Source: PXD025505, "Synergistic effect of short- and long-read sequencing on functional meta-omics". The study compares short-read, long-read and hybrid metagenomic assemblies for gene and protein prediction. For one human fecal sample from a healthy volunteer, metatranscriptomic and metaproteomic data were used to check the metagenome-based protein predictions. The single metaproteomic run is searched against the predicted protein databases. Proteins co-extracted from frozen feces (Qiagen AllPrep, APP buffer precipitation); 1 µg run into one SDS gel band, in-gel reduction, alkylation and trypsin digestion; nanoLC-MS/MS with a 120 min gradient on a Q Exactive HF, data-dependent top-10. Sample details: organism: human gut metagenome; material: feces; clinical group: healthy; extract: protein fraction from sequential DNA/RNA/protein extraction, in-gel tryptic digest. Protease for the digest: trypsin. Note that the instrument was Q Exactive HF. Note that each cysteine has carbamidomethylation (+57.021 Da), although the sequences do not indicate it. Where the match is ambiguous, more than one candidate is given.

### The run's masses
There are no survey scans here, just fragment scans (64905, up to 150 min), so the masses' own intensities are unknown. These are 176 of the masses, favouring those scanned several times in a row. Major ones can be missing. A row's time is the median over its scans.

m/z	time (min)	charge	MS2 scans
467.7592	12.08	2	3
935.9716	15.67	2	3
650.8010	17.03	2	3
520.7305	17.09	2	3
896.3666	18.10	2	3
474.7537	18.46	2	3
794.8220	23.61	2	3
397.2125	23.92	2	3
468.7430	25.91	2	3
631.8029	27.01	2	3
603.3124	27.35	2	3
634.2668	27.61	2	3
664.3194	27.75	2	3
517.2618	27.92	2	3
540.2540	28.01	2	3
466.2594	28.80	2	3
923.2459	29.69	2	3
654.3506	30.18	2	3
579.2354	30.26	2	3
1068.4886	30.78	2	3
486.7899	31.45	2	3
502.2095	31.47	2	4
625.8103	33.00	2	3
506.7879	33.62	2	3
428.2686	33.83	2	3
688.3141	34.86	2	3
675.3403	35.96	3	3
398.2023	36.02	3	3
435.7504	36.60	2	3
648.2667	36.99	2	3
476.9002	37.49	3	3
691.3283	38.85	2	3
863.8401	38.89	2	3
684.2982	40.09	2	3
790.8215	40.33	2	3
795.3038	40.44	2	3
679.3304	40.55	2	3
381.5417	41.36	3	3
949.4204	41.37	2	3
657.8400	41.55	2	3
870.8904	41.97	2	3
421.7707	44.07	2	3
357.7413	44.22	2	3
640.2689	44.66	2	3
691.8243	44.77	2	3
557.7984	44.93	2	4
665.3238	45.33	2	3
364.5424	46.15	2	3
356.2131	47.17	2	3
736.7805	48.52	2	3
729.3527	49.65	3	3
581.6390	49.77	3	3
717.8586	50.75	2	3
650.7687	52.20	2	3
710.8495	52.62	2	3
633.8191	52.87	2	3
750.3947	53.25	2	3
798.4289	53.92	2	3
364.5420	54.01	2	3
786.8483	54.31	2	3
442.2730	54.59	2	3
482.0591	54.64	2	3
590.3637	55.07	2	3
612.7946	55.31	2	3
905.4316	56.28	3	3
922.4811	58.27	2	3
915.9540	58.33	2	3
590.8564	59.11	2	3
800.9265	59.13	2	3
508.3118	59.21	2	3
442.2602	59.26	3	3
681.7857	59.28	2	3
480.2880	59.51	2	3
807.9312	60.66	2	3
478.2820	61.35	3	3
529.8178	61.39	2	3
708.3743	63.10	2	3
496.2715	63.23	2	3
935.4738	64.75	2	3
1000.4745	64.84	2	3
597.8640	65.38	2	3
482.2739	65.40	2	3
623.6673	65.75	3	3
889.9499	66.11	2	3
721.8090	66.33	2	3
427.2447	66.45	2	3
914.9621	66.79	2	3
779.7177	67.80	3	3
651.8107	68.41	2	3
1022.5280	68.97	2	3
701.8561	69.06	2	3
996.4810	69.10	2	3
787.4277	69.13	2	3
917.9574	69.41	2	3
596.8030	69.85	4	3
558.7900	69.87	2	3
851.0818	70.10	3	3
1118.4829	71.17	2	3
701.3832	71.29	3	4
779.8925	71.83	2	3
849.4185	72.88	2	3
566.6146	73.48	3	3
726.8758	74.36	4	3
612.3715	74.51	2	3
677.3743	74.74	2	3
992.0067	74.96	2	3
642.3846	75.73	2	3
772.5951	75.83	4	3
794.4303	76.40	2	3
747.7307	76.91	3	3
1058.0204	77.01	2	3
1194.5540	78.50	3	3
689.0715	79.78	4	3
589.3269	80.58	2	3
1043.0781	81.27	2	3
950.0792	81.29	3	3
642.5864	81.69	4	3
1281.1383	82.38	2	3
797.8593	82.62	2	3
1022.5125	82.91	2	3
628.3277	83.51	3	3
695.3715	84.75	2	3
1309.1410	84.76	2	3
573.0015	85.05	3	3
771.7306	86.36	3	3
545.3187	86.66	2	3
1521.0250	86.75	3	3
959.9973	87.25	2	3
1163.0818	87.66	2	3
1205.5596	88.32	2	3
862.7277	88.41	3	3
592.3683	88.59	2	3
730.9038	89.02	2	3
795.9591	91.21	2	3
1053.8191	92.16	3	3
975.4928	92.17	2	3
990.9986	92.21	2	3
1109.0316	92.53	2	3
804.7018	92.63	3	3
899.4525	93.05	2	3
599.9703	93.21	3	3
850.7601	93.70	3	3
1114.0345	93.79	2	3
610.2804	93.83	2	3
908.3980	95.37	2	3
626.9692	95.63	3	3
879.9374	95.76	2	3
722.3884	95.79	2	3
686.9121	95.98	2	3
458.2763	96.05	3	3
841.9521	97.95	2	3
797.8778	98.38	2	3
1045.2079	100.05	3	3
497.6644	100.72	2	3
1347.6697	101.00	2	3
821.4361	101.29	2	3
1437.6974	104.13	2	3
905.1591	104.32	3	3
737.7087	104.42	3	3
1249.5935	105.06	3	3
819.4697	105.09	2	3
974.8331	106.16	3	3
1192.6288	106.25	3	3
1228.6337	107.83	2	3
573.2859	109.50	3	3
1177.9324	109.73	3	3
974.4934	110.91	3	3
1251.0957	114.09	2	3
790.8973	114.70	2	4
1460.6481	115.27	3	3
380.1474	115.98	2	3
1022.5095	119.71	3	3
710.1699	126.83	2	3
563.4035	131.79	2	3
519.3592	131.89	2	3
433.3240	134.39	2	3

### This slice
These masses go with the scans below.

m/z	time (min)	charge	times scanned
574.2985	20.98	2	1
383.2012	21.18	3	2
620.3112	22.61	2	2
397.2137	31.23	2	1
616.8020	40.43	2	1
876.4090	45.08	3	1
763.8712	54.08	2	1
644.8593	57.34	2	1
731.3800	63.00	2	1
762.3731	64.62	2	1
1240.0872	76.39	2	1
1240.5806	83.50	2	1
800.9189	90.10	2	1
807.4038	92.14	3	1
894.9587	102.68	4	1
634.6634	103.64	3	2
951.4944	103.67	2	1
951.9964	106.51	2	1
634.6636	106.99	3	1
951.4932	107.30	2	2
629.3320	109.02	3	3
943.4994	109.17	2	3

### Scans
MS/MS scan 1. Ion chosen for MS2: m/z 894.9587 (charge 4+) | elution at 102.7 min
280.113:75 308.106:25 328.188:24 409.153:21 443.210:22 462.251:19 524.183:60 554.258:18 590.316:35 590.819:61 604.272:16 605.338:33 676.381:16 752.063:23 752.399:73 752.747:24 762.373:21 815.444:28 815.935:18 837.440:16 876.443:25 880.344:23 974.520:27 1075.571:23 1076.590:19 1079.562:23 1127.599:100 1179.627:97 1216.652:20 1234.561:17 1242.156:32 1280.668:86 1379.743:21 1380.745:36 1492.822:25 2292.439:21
Peak labels:
mz,ion
605.34,y5
676.38,y6 +A
1179.63,y11
590.32,y11 2+
1280.67,y12 +T
1379.74,y13 +V
1492.82,y14 +L
815.44,y15 2+ +H
1127.60,y21 2+
752.06,y21 3+
308.11,b2 +CF
409.15,b3 +T
524.18,b4 +D
880.34,b7 +LQD
280.11,a2
328.19,internal-DVL
443.21,internal-DVLD
590.82,y11 2+ M+1
752.40,y21 3+ M+1
1380.75,y13 M+1
Likeliest peptide: CFTDLQDVLDIPEIDAVHLVTPPATHAPFSVR picked at isotope +3
Chance of being right: 90%

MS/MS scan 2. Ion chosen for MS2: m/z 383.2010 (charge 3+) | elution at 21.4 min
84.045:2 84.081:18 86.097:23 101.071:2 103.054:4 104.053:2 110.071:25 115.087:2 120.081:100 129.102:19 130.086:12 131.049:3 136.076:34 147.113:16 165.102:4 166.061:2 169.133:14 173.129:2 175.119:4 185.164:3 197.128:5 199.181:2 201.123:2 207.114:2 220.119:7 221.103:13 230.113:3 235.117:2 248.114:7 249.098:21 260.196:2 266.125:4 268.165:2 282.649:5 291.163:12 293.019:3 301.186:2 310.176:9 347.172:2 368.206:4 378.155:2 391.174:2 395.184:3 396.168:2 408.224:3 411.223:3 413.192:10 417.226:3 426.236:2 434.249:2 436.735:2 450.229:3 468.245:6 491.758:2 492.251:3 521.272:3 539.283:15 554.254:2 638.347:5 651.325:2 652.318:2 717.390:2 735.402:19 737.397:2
Peak labels:
mz,ion
147.11,y1 +K
310.18,y2 +Y
411.22,y3 +T
468.25,y4 +G
539.28,y5 +A
638.35,y6 +V
735.40,y7 +P
368.21,y7 2+
436.74,y8 2+ +H
413.19,b3 +FQH
129.10,y1-H2O
130.09,y1-NH3
450.23,y4-H2O
521.27,y5-H2O
717.39,y7-H2O
491.76,y9-H2O 2+
492.25,y9-NH3 2+
395.18,b3-H2O
396.17,b3-NH3
169.13,internal-PV-CO
197.13,internal-PV
230.11,internal-AGT
235.12,internal-HP
266.13,internal-QH
268.17,internal-PVA
426.24,internal-PVAGT
84.05,Imm-Q-NH3
84.08,Imm-K-NH3
101.07,Imm-Q
110.07,Imm-H
120.08,Imm-F
136.08,Imm-Y
Likeliest peptide: FQHPVAGTYK
Chance of being right: 99%

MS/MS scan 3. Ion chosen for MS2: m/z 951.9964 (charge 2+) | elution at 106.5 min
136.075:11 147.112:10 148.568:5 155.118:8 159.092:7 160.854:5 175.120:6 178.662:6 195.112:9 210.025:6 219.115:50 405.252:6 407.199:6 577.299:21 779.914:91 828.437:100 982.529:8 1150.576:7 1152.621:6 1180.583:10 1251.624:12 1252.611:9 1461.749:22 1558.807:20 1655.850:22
Peak labels:
mz,ion
147.11,y1 +K
407.20,y3 +ME
577.30,y5 +AV
1180.58,y10
1251.62,y11 +A
1461.75,y13 +PL
1558.81,y14 +P
779.91,y14 2+
1655.85,y15 +P
828.44,y15 2+
219.12,a2
195.11,internal-PP
Likeliest peptide: M(+15.99)VPPPLAFEVLDAVMEK picked at isotope +1
Chance of being right: 99%

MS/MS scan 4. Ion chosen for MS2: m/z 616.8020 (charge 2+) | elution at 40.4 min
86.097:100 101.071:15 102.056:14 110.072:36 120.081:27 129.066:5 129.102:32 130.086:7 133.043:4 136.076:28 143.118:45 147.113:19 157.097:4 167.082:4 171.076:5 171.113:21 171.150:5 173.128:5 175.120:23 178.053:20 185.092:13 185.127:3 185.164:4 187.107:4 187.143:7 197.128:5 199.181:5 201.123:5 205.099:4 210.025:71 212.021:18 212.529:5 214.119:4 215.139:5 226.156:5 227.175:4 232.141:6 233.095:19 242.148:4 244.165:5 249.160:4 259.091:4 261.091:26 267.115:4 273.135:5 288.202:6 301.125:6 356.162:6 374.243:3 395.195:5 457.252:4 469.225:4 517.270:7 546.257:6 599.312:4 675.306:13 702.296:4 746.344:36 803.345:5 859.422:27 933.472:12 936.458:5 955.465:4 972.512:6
Peak labels:
mz,ion
175.12,y1 +R
232.14,y2 +G
675.31,y6
746.34,y7 +A
859.42,y8 +L
972.51,y9 +I
261.09,b2 +EM
356.16,b3-H2O
102.06,a1
233.10,a2
86.10,Imm-L/I
Likeliest peptide: EMILAENAEGR
Chance of being right: 99%

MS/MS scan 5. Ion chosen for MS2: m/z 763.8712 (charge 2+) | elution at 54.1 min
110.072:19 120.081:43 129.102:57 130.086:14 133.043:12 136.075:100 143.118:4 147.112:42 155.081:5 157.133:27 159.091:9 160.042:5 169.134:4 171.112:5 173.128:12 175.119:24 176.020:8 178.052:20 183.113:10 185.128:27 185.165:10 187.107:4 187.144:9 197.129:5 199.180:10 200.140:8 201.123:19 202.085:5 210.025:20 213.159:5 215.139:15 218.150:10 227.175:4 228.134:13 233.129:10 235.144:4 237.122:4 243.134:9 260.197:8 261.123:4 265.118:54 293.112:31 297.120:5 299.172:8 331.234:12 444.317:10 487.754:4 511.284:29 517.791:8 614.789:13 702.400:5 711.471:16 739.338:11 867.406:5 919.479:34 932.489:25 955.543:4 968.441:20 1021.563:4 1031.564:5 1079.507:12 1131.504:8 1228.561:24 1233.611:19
Peak labels:
mz,ion
147.11,y1 +K
218.15,y2 +A
331.23,y3 +L
444.32,y4 +L
702.40,y6 +EE
932.49,y8 +TE
1031.56,y9 +V
1233.61,y11 +SD
293.11,b2 +YE
129.10,y1-H2O
130.09,y1-NH3
200.14,y2-H2O
201.12,y2-NH3
265.12,a2
136.08,Imm-Y
Likeliest peptide: YESDVTEEELLAK picked at isotope +1
Chance of being right: 99%

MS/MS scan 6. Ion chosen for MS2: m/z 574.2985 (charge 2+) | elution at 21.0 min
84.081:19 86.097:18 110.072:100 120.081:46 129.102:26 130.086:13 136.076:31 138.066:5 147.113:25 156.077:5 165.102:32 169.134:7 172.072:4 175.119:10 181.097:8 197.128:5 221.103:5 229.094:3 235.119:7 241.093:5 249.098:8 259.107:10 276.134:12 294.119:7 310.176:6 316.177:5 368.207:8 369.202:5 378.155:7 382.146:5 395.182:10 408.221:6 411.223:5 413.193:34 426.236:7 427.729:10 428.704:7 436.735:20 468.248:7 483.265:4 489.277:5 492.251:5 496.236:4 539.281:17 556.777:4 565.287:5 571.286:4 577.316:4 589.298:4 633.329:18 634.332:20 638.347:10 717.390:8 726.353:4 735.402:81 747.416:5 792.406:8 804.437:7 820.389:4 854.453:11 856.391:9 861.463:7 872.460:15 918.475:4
The same neutral mass as scan 2, at another charge and at about the same time. The peaks in common include that scan's y2, y3, y4, y5, y6, y7, y7 2+ and y8 2+.
Peak labels:
mz,ion
147.11,y1 +K
310.18,y2 +Y
411.22,y3 +T
468.25,y4 +G
539.28,y5 +A
638.35,y6 +V
735.40,y7 +P
368.21,y7 2+
872.46,y8 +H
436.74,y8 2+
276.13,b2 +FQ
413.19,b3 +H
129.10,y1-H2O
130.09,y1-NH3
717.39,y7-H2O
854.45,y8-H2O
427.73,y8-H2O 2+
492.25,y9-NH3 2+
259.11,b2-NH3
395.18,b3-H2O
565.29,precursor-H2O 2+
169.13,internal-PV-CO
197.13,internal-PV
235.12,internal-HP
426.24,internal-PVAGT
589.30,internal-PVAGTY
84.08,Imm-K-NH3
110.07,Imm-H
120.08,Imm-F
136.08,Imm-Y
Likeliest peptide: FQHPVAGTYK
Chance of being right: 99%

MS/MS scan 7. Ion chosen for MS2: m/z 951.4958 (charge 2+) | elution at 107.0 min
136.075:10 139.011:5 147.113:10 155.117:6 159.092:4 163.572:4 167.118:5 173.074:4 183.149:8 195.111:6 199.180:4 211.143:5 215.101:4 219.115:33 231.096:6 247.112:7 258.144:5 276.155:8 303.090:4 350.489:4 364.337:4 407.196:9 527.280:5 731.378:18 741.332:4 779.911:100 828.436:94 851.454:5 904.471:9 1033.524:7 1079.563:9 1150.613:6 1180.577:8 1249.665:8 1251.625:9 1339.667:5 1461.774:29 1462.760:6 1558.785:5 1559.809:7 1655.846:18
Peak labels:
mz,ion
147.11,y1 +K
276.16,y2 +E
407.20,y3 +M
904.47,y8
1033.52,y9 +E
1180.58,y10 +F
1251.63,y11 +A
1461.77,y13 +PL
731.38,y13 2+
779.91,y14 2+ +P
1655.85,y15 +P
828.44,y15 2+
247.11,b2 +M(+15.99)V
258.14,y2-H2O
851.45,b8-H2O
1079.56,b10-H2O
219.12,a2
167.12,internal-PP-CO
183.15,internal-PL-CO
195.11,internal-PP
211.14,internal-PL
Likeliest peptide: M(+15.99)VPPPLAFEVLDAVMEK
Chance of being right: 99%

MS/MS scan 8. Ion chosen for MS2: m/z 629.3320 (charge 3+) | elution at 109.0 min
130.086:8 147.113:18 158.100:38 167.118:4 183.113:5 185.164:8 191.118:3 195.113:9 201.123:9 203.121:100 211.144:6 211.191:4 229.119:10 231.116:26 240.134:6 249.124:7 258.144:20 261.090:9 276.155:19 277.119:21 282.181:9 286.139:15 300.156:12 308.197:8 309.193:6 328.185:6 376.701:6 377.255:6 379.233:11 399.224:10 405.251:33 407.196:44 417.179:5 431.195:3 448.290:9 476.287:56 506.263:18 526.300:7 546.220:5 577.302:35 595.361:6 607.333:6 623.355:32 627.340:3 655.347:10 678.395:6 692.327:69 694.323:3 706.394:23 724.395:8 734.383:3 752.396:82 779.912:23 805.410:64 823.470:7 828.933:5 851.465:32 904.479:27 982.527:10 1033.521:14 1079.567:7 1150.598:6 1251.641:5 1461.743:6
Against scan 7, this peptide measures about 16.00 Da lighter. Shared peaks include that scan's y1, y2, y3, y8, y9 and y14 2+. Shifted by that mass: that scan's b2 to 231.12.
Peak labels:
mz,ion
147.11,y1 +K
276.16,y2 +E
407.20,y3 +M
506.26,y4 +V
577.30,y5 +A
692.33,y6 +D
805.41,y7 +L
904.48,y8 +V
1033.52,y9 +E
779.91,y14 2+
231.12,b2 +MV
706.39,b7
130.09,y1-NH3
258.14,y2-H2O
203.12,a2
167.12,internal-PP-CO
195.11,internal-PP
201.12,internal-EV-CO
211.14,internal-PL
229.12,internal-EV
249.12,internal-FE-CO
261.09,internal-ME
277.12,internal-FE
282.18,internal-PLA
286.14,internal-DAV
300.16,internal-LDA
308.20,internal-PPL
328.19,internal-VLD
379.23,internal-PPLA
399.22,internal-VLDA
405.25,internal-PPPL
417.18,internal-DAVM
431.20,internal-AVME
476.29,internal-PPPLA
526.30,internal-PPLAF
623.36,internal-PPPLAF
655.35,internal-PPLAFE
Likeliest peptide: MVPPPLAFEVLDAVMEK
Chance of being right: 99%

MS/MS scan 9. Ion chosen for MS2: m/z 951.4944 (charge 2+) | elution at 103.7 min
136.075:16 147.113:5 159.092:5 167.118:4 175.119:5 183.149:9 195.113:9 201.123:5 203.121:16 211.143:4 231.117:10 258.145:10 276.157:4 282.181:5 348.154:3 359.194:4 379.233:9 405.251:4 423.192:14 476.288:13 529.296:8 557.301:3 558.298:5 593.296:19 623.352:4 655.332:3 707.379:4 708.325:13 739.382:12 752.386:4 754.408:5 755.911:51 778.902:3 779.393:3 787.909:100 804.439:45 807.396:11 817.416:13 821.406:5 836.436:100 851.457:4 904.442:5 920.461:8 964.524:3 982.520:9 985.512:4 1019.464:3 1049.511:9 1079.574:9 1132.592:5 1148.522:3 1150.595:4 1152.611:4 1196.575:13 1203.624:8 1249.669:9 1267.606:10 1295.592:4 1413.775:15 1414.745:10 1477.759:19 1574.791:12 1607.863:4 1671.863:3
Against scan 8, the neutral mass is about 16.00 Da heavier. The peaks in common include scan 8's b2, y1 and y2. Moved by the same mass: that scan's y3 to 423.19, y5 to 593.30, y6 to 708.33, y7 to 821.41, y8 to 920.46.
Peak labels:
mz,ion
147.11,y1 +K
276.16,y2 +E
423.19,y3 +M(+15.99)
593.30,y5 +AV
708.33,y6 +D
821.41,y7 +L
920.46,y8 +V
1049.51,y9 +E
1196.58,y10 +F
1267.61,y11 +A
1477.76,y13 +PL
739.38,y13 2+
1574.79,y14 +P
787.91,y14 2+
1671.86,y15 +P
836.44,y15 2+
231.12,b2 +MV
982.52,b9
258.15,y2-H2O
359.19,y3-CH4SO
529.30,y5-CH4SO
985.51,y9-CH4SO
1132.59,y10-CH4SO
1203.62,y11-CH4SO
707.38,y13-CH4SO 2+
755.91,y14-CH4SO 2+
778.90,y14-H2O 2+
779.39,y14-NH3 2+
1607.86,y15-CH4SO
804.44,y15-CH4SO 2+
203.12,a2
167.12,internal-PP-CO
183.15,internal-PL-CO
195.11,internal-PP
211.14,internal-PL
282.18,internal-PLA
348.15,internal-AFE
379.23,internal-PPLA
405.25,internal-PPPL
476.29,internal-PPPLA
623.35,internal-PPPLAF
Likeliest peptide: MVPPPLAFEVLDAVM(+15.99)EK
Chance of being right: 99%

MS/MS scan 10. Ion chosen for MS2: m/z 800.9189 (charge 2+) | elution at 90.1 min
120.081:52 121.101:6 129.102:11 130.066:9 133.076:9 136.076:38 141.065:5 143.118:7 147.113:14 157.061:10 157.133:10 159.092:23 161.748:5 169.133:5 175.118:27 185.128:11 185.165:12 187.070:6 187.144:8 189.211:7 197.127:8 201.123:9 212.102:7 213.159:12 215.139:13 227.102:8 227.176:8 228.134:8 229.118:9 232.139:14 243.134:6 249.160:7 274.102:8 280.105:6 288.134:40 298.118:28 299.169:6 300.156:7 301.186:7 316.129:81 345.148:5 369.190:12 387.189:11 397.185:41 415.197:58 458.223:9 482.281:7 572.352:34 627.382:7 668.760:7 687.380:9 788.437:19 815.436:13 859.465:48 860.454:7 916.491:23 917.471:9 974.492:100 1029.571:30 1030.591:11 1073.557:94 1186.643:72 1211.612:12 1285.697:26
Peak labels:
mz,ion
175.12,y1 +R
232.14,y2 +G
572.35,y5 +QVL
687.38,y6 +D
859.47,y8 +AT
974.49,y9 +D
1073.56,y10 +V
1186.64,y11 +I
316.13,b2 +EW
415.20,b3 +V
298.12,b2-H2O
397.19,b3-H2O
288.13,a2
185.17,internal-VI-CO
187.07,internal-DA
213.16,internal-VI
228.13,internal-QV
387.19,internal-VDAT
159.09,Imm-W
Likeliest peptide: EWVIVDATDQVLGR
Chance of being right: 99%

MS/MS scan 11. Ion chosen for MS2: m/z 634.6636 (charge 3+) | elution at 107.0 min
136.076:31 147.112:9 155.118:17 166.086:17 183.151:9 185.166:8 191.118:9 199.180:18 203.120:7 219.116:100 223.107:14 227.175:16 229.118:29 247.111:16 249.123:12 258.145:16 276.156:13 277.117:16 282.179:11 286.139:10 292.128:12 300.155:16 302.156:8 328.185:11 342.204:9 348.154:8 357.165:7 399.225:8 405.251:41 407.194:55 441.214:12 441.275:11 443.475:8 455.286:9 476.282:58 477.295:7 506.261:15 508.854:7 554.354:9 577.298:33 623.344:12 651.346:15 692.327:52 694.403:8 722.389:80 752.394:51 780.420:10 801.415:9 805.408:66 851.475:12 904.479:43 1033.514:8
The same neutral mass as scan 7, in a different charge state and at about the same time. Shared peaks include that scan's b2, y1, y2, y3, y8 and y9.
Peak labels:
mz,ion
147.11,y1 +K
276.16,y2 +E
407.19,y3 +M
506.26,y4 +V
577.30,y5 +A
692.33,y6 +D
805.41,y7 +L
904.48,y8 +V
1033.51,y9 +E
247.11,b2 +M(+15.99)V
441.21,b4 +PP
651.35,b6 +PL
722.39,b7 +A
258.15,y2-H2O
219.12,a2
229.12,internal-EV
249.12,internal-FE-CO
277.12,internal-FE
282.18,internal-PLA
286.14,internal-DAV
300.16,internal-LDA
328.19,internal-VLD
348.15,internal-AFE
405.25,internal-PPPL
476.28,internal-PPPLA
Likeliest peptide: M(+15.99)VPPPLAFEVLDAVMEK
Chance of being right: 99%

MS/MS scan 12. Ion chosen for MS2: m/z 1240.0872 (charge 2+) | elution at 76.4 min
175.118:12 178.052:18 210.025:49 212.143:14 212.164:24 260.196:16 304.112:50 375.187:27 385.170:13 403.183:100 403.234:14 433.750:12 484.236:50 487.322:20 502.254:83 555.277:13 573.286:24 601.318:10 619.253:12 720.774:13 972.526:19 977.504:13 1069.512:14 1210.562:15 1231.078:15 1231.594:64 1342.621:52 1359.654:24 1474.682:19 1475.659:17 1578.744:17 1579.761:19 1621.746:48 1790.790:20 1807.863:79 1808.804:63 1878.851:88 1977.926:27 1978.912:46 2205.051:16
Peak labels:
mz,ion
260.20,y2 +LK
487.32,y4 +QV
972.53,y8
1231.59,y11 +GSD
1359.65,y12 +Q
1474.68,y13 +D
1621.75,y14 +F
1807.86,y16 +GE
1878.85,y17 +A
1977.93,y18 +V
304.11,b3 +TSD
403.18,b4 +V
502.25,b5 +V
601.32,b6 +V
1342.62,y12-NH3
1790.79,y16-NH3
385.17,b4-H2O
484.24,b5-H2O
375.19,a4
1231.08,precursor-H2O 2+
Likeliest peptide: TSDVVVAGEFDQGSDEENIQVLK
Chance of being right: 90%

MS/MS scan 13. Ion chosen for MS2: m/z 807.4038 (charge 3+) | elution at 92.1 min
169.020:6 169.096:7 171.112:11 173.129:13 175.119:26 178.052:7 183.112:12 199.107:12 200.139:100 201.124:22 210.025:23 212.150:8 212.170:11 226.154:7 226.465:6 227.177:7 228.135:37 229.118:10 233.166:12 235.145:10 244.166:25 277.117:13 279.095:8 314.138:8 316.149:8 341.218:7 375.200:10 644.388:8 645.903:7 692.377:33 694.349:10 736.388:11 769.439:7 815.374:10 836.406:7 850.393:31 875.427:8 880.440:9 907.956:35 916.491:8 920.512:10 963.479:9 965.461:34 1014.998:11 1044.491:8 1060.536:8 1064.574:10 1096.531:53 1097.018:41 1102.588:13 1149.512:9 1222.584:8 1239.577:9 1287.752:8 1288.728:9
Peak labels:
mz,ion
175.12,y1 +R
1064.57,y10
692.38,y12 2+ +YR
907.96,y16 2+
965.46,y17 2+ +D
1015.00,y18 2+ +V
1096.53,y19 2+ +Y
228.14,b2 +NI
200.14,a2
Likeliest peptide: NIYVDGMQDYRPIGAFSFLGR picked at isotope +1
Chance of being right: 90%

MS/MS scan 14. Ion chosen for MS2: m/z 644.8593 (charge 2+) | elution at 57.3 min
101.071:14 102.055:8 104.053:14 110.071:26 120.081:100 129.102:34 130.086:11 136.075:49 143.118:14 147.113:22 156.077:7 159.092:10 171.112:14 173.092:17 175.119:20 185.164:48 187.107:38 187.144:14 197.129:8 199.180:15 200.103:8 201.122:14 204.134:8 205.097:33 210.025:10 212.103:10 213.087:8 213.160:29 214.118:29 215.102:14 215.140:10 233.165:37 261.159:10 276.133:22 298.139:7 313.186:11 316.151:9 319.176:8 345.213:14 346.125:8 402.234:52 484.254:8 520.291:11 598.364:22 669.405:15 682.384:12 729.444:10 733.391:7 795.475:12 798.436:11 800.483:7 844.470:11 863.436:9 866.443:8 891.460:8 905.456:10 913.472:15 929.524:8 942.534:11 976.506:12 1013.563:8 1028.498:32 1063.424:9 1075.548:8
Peak labels:
mz,ion
147.11,y1 +K
345.21,y3 +PT
682.38,y6 +SLH
795.48,y7 +L
942.53,y8 +F
1013.56,y9 +A
205.10,b2 +FG
276.13,b3 +A
129.10,y1-H2O
130.09,y1-NH3
200.10,internal-GAA
110.07,Imm-H
120.08,Imm-F
Likeliest peptide: FGAAFLSLHPTK
Chance of being right: 99%

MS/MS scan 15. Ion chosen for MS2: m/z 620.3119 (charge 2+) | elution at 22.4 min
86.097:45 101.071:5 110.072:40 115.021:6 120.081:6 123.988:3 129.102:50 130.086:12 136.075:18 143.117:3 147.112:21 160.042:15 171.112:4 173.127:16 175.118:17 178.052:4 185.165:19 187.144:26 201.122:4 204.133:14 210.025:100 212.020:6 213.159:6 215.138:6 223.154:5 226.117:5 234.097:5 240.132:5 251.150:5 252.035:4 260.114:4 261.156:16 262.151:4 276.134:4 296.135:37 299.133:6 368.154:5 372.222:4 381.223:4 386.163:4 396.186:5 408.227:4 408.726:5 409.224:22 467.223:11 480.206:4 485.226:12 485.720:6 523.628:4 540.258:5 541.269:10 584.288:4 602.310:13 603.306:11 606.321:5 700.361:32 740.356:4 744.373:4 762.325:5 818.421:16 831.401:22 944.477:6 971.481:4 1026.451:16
Peak labels:
mz,ion
147.11,y1 +K
204.13,y2 +G
603.31,y6
700.36,y7 +P
831.40,y8 +M
944.48,y9 +I
541.27,y10 2+ +H
296.14,b3 +GTH
409.22,b4 +I
540.26,b5 +M
129.10,y1-H2O
130.09,y1-NH3
381.22,a4
86.10,Imm-L/I
110.07,Imm-H
Likeliest peptide: GTHIMPGENVGK
Chance of being right: 99%

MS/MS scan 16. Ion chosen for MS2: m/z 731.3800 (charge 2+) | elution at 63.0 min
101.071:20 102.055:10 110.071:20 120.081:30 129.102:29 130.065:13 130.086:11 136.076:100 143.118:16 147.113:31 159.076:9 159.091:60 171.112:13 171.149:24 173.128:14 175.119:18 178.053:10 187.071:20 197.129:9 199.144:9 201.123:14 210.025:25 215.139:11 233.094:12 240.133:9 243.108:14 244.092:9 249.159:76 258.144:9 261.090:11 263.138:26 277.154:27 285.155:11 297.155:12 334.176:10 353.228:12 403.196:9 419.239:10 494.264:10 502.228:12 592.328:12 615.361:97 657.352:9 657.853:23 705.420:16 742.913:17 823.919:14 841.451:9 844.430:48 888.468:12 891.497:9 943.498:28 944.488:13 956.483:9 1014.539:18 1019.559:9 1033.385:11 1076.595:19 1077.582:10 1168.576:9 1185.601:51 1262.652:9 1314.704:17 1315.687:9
Peak labels:
mz,ion
263.14,y2 +PF
419.24,y3 +R
615.36,y5 +PV
844.43,y7 +ND
943.50,y8 +V
1014.54,y9 +A
1185.60,y11 +GN
277.15,b2 +YL
334.18,b3 +G
1168.58,y11-NH3
502.23,b5-NH3
249.16,a2
143.12,internal-LG-CO
171.11,internal-LG
197.13,internal-PV
243.11,internal-GNA
285.16,internal-LGN
353.23,internal-PVR
120.08,Imm-F
136.08,Imm-Y
Likeliest peptide: YLGNAVNDPVRPF
Chance of being right: 99%

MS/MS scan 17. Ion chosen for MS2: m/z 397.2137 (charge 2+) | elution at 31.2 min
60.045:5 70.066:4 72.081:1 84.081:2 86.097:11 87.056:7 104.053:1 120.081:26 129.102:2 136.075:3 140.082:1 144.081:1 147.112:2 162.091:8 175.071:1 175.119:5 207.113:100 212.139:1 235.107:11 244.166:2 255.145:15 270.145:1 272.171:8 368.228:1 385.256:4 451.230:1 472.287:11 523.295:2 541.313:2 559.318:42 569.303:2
Peak labels:
mz,ion
175.12,y1 +R
272.17,y2 +P
385.26,y3 +L
472.29,y4 +S
559.32,y5 +S
235.11,b2 +SF
255.15,y2-NH3
368.23,y3-NH3
541.31,y5-H2O
60.05,a1
207.11,a2
175.07,internal-SS
70.07,Imm-P
86.10,Imm-L/I
120.08,Imm-F
Likeliest peptide: SFSSLPR
Chance of being right: 99%

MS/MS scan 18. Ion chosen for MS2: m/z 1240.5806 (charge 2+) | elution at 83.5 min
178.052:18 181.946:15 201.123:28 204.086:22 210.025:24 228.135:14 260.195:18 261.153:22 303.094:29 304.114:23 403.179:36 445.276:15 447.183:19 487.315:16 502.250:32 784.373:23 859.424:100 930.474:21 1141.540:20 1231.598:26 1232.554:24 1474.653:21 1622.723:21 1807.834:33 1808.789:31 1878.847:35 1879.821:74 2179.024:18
Against scan 12, the neutral mass is about 0.99 Da heavier. Shared peaks include that scan's b3, b4, b5, y2, y4 and y11. Moved by the same mass: scan 12's y14 to 1622.72, y17 to 1879.82.
Peak labels:
mz,ion
260.20,y2 +LK
487.32,y4 +QV
1231.60,y11
1622.72,y14 +FDQ(+0.98)
1808.79,y16 +GE
1879.82,y17 +A
304.11,b3 +TSD
403.18,b4 +V
502.25,b5 +V
Likeliest peptide: TSDVVVAGEFDQ(+0.98)GSDEENIQVLK
Chance of being right: 80%
Close rivals: TSDVVVAGEFDQGSDEEN(+0.98)IQVLK, probability 5%
The peaks do not settle the modification site.

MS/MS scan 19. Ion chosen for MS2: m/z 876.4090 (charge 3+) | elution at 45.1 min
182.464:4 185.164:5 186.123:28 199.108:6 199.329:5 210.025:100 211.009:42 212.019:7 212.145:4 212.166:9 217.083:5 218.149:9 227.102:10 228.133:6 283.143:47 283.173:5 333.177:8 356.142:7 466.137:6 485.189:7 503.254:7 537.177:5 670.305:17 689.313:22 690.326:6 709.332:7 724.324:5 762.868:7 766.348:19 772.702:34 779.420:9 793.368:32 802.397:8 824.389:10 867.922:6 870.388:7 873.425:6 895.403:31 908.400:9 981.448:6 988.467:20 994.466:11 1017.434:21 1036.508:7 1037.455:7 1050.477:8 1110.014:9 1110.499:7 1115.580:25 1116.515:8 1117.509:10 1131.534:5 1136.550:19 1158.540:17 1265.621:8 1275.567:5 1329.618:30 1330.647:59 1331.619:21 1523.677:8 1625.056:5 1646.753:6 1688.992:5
Peak labels:
mz,ion
218.15,y2 +AK
333.18,y3 +D
793.37,y7
908.40,y8 +D
1037.46,y9 +E
1110.01,y20 2+
1158.54,y21 2+ +P
772.70,y21 3+
1036.51,y19-H2O 2+
1329.62,b12-NH3
283.14,a2
870.39,precursor-NH3 3+
283.17,internal-GKP
356.14,internal-PEE
485.19,internal-PEEE
670.31,internal-PEEEGK
Likeliest peptide: FYPEEEGKPVGIDKEDPAYEDAK picked at isotope +1
Chance of being right: 90%

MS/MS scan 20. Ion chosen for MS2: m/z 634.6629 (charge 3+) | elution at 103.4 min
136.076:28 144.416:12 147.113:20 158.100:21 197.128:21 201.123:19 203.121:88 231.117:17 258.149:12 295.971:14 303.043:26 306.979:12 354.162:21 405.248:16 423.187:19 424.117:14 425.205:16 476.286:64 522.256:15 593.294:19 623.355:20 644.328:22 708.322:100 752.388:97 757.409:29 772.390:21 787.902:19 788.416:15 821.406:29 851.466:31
The same neutral mass as scan 9, at another charge and at about the same time. The peaks in common include scan 9's b2, y1, y3, y5, y6, y7 and y14 2+.
Peak labels:
mz,ion
147.11,y1 +K
423.19,y3 +M(+15.99)E
522.26,y4 +V
593.29,y5 +A
708.32,y6 +D
821.41,y7 +L
787.90,y14 2+
231.12,b2 +MV
258.15,y2-H2O
757.41,y7-CH4SO
203.12,a2
405.25,internal-PPPL
476.29,internal-PPPLA
623.36,internal-PPPLAF
Likeliest peptide: MVPPPLAFEVLDAVM(+15.99)EK
Chance of being right: 99%

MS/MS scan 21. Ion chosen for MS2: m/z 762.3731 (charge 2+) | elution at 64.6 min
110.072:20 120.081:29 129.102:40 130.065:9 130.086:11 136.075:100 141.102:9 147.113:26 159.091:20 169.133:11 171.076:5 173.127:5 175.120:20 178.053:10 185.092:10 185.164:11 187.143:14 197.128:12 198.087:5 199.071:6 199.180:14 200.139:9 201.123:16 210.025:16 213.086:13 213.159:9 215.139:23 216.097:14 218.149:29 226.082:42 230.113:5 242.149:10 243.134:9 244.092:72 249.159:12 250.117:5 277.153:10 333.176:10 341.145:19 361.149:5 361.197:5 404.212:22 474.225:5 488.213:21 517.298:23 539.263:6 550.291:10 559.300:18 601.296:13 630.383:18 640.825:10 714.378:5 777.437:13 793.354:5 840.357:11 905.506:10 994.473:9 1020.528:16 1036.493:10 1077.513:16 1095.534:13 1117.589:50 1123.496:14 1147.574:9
Peak labels:
mz,ion
147.11,y1 +K
218.15,y2 +A
333.18,y3 +D
404.21,y4 +A
517.30,y5 +I
630.38,y6 +I
777.44,y7 +F
905.51,y8 +Q
1020.53,y9 +D
1117.59,y10 +P
559.30,y10 2+
640.83,y11 2+ +Y
244.09,b2 +EN
129.10,y1-H2O
130.09,y1-NH3
200.14,y2-H2O
201.12,y2-NH3
550.29,y10-H2O 2+
226.08,b2-H2O
216.10,a2
185.09,internal-PD-CO
213.09,internal-PD
341.15,internal-PDQ
488.21,internal-PDQF
601.30,internal-PDQFI
714.38,internal-PDQFII
120.08,Imm-F
136.08,Imm-Y
Likeliest peptide: ENYPDQFIIADAK
Chance of being right: 99%

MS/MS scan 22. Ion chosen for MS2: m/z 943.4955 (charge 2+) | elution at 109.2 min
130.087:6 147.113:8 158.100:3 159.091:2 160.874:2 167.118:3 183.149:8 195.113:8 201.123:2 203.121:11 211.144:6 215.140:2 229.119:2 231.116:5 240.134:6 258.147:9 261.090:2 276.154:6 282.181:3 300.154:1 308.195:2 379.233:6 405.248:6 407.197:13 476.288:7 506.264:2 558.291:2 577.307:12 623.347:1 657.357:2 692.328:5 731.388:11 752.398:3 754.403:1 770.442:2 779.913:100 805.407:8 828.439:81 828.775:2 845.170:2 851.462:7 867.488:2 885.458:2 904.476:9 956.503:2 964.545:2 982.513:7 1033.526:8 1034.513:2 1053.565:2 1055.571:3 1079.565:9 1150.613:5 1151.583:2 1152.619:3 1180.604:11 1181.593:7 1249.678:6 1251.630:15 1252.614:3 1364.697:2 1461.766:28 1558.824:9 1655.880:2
The same neutral mass as scan 8, in a different charge state and at about the same time. The peaks in common include that scan's y3, y4, y5, y6, y7, y8, y9 and y14 2+.
Peak labels:
mz,ion
147.11,y1 +K
276.15,y2 +E
407.20,y3 +M
506.26,y4 +V
577.31,y5 +A
692.33,y6 +D
805.41,y7 +L
904.48,y8 +V
1033.53,y9 +E
1180.60,y10 +F
1251.63,y11 +A
1364.70,y12 +L
1461.77,y13 +P
731.39,y13 2+
1558.82,y14 +P
779.91,y14 2+
1655.88,y15 +P
828.44,y15 2+
231.12,b2 +MV
982.51,b9
130.09,y1-NH3
258.15,y2-H2O
203.12,a2
167.12,internal-PP-CO
183.15,internal-PL-CO
195.11,internal-PP
201.12,internal-EV-CO
211.14,internal-PL
229.12,internal-EV
261.09,internal-ME
282.18,internal-PLA
300.15,internal-LDA
308.20,internal-PPL
379.23,internal-PPLA
405.25,internal-PPPL
476.29,internal-PPPLA
558.29,internal-PLAFE
657.36,internal-PLAFEV
Likeliest peptide: MVPPPLAFEVLDAVMEK
Chance of being right: 99%

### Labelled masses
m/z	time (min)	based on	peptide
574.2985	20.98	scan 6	FQHPVAGTYK
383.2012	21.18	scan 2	FQHPVAGTYK
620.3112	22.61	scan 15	GTHIMPGENVGK
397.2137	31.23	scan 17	SFSSLPR
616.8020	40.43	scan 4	EMILAENAEGR
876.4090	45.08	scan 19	FYPEEEGKPVGIDKEDPAYEDAK picked at isotope +1
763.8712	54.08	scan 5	YESDVTEEELLAK picked at isotope +1
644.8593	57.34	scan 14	FGAAFLSLHPTK
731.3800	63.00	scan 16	YLGNAVNDPVRPF
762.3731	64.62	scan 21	ENYPDQFIIADAK
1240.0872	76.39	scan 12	TSDVVVAGEFDQGSDEENIQVLK
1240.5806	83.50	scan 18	TSDVVVAGEFDQ(+0.98)GSDEENIQVLK (site uncertain)
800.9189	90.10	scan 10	EWVIVDATDQVLGR
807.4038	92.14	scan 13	NIYVDGMQDYRPIGAFSFLGR picked at isotope +1
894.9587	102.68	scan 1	CFTDLQDVLDIPEIDAVHLVTPPATHAPFSVR picked at isotope +3
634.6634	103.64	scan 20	MVPPPLAFEVLDAVM(+15.99)EK
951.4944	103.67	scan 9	MVPPPLAFEVLDAVM(+15.99)EK
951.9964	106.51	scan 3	M(+15.99)VPPPLAFEVLDAVMEK picked at isotope +1
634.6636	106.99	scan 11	M(+15.99)VPPPLAFEVLDAVMEK
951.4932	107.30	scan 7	M(+15.99)VPPPLAFEVLDAVMEK
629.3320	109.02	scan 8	MVPPPLAFEVLDAVMEK
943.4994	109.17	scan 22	MVPPPLAFEVLDAVMEK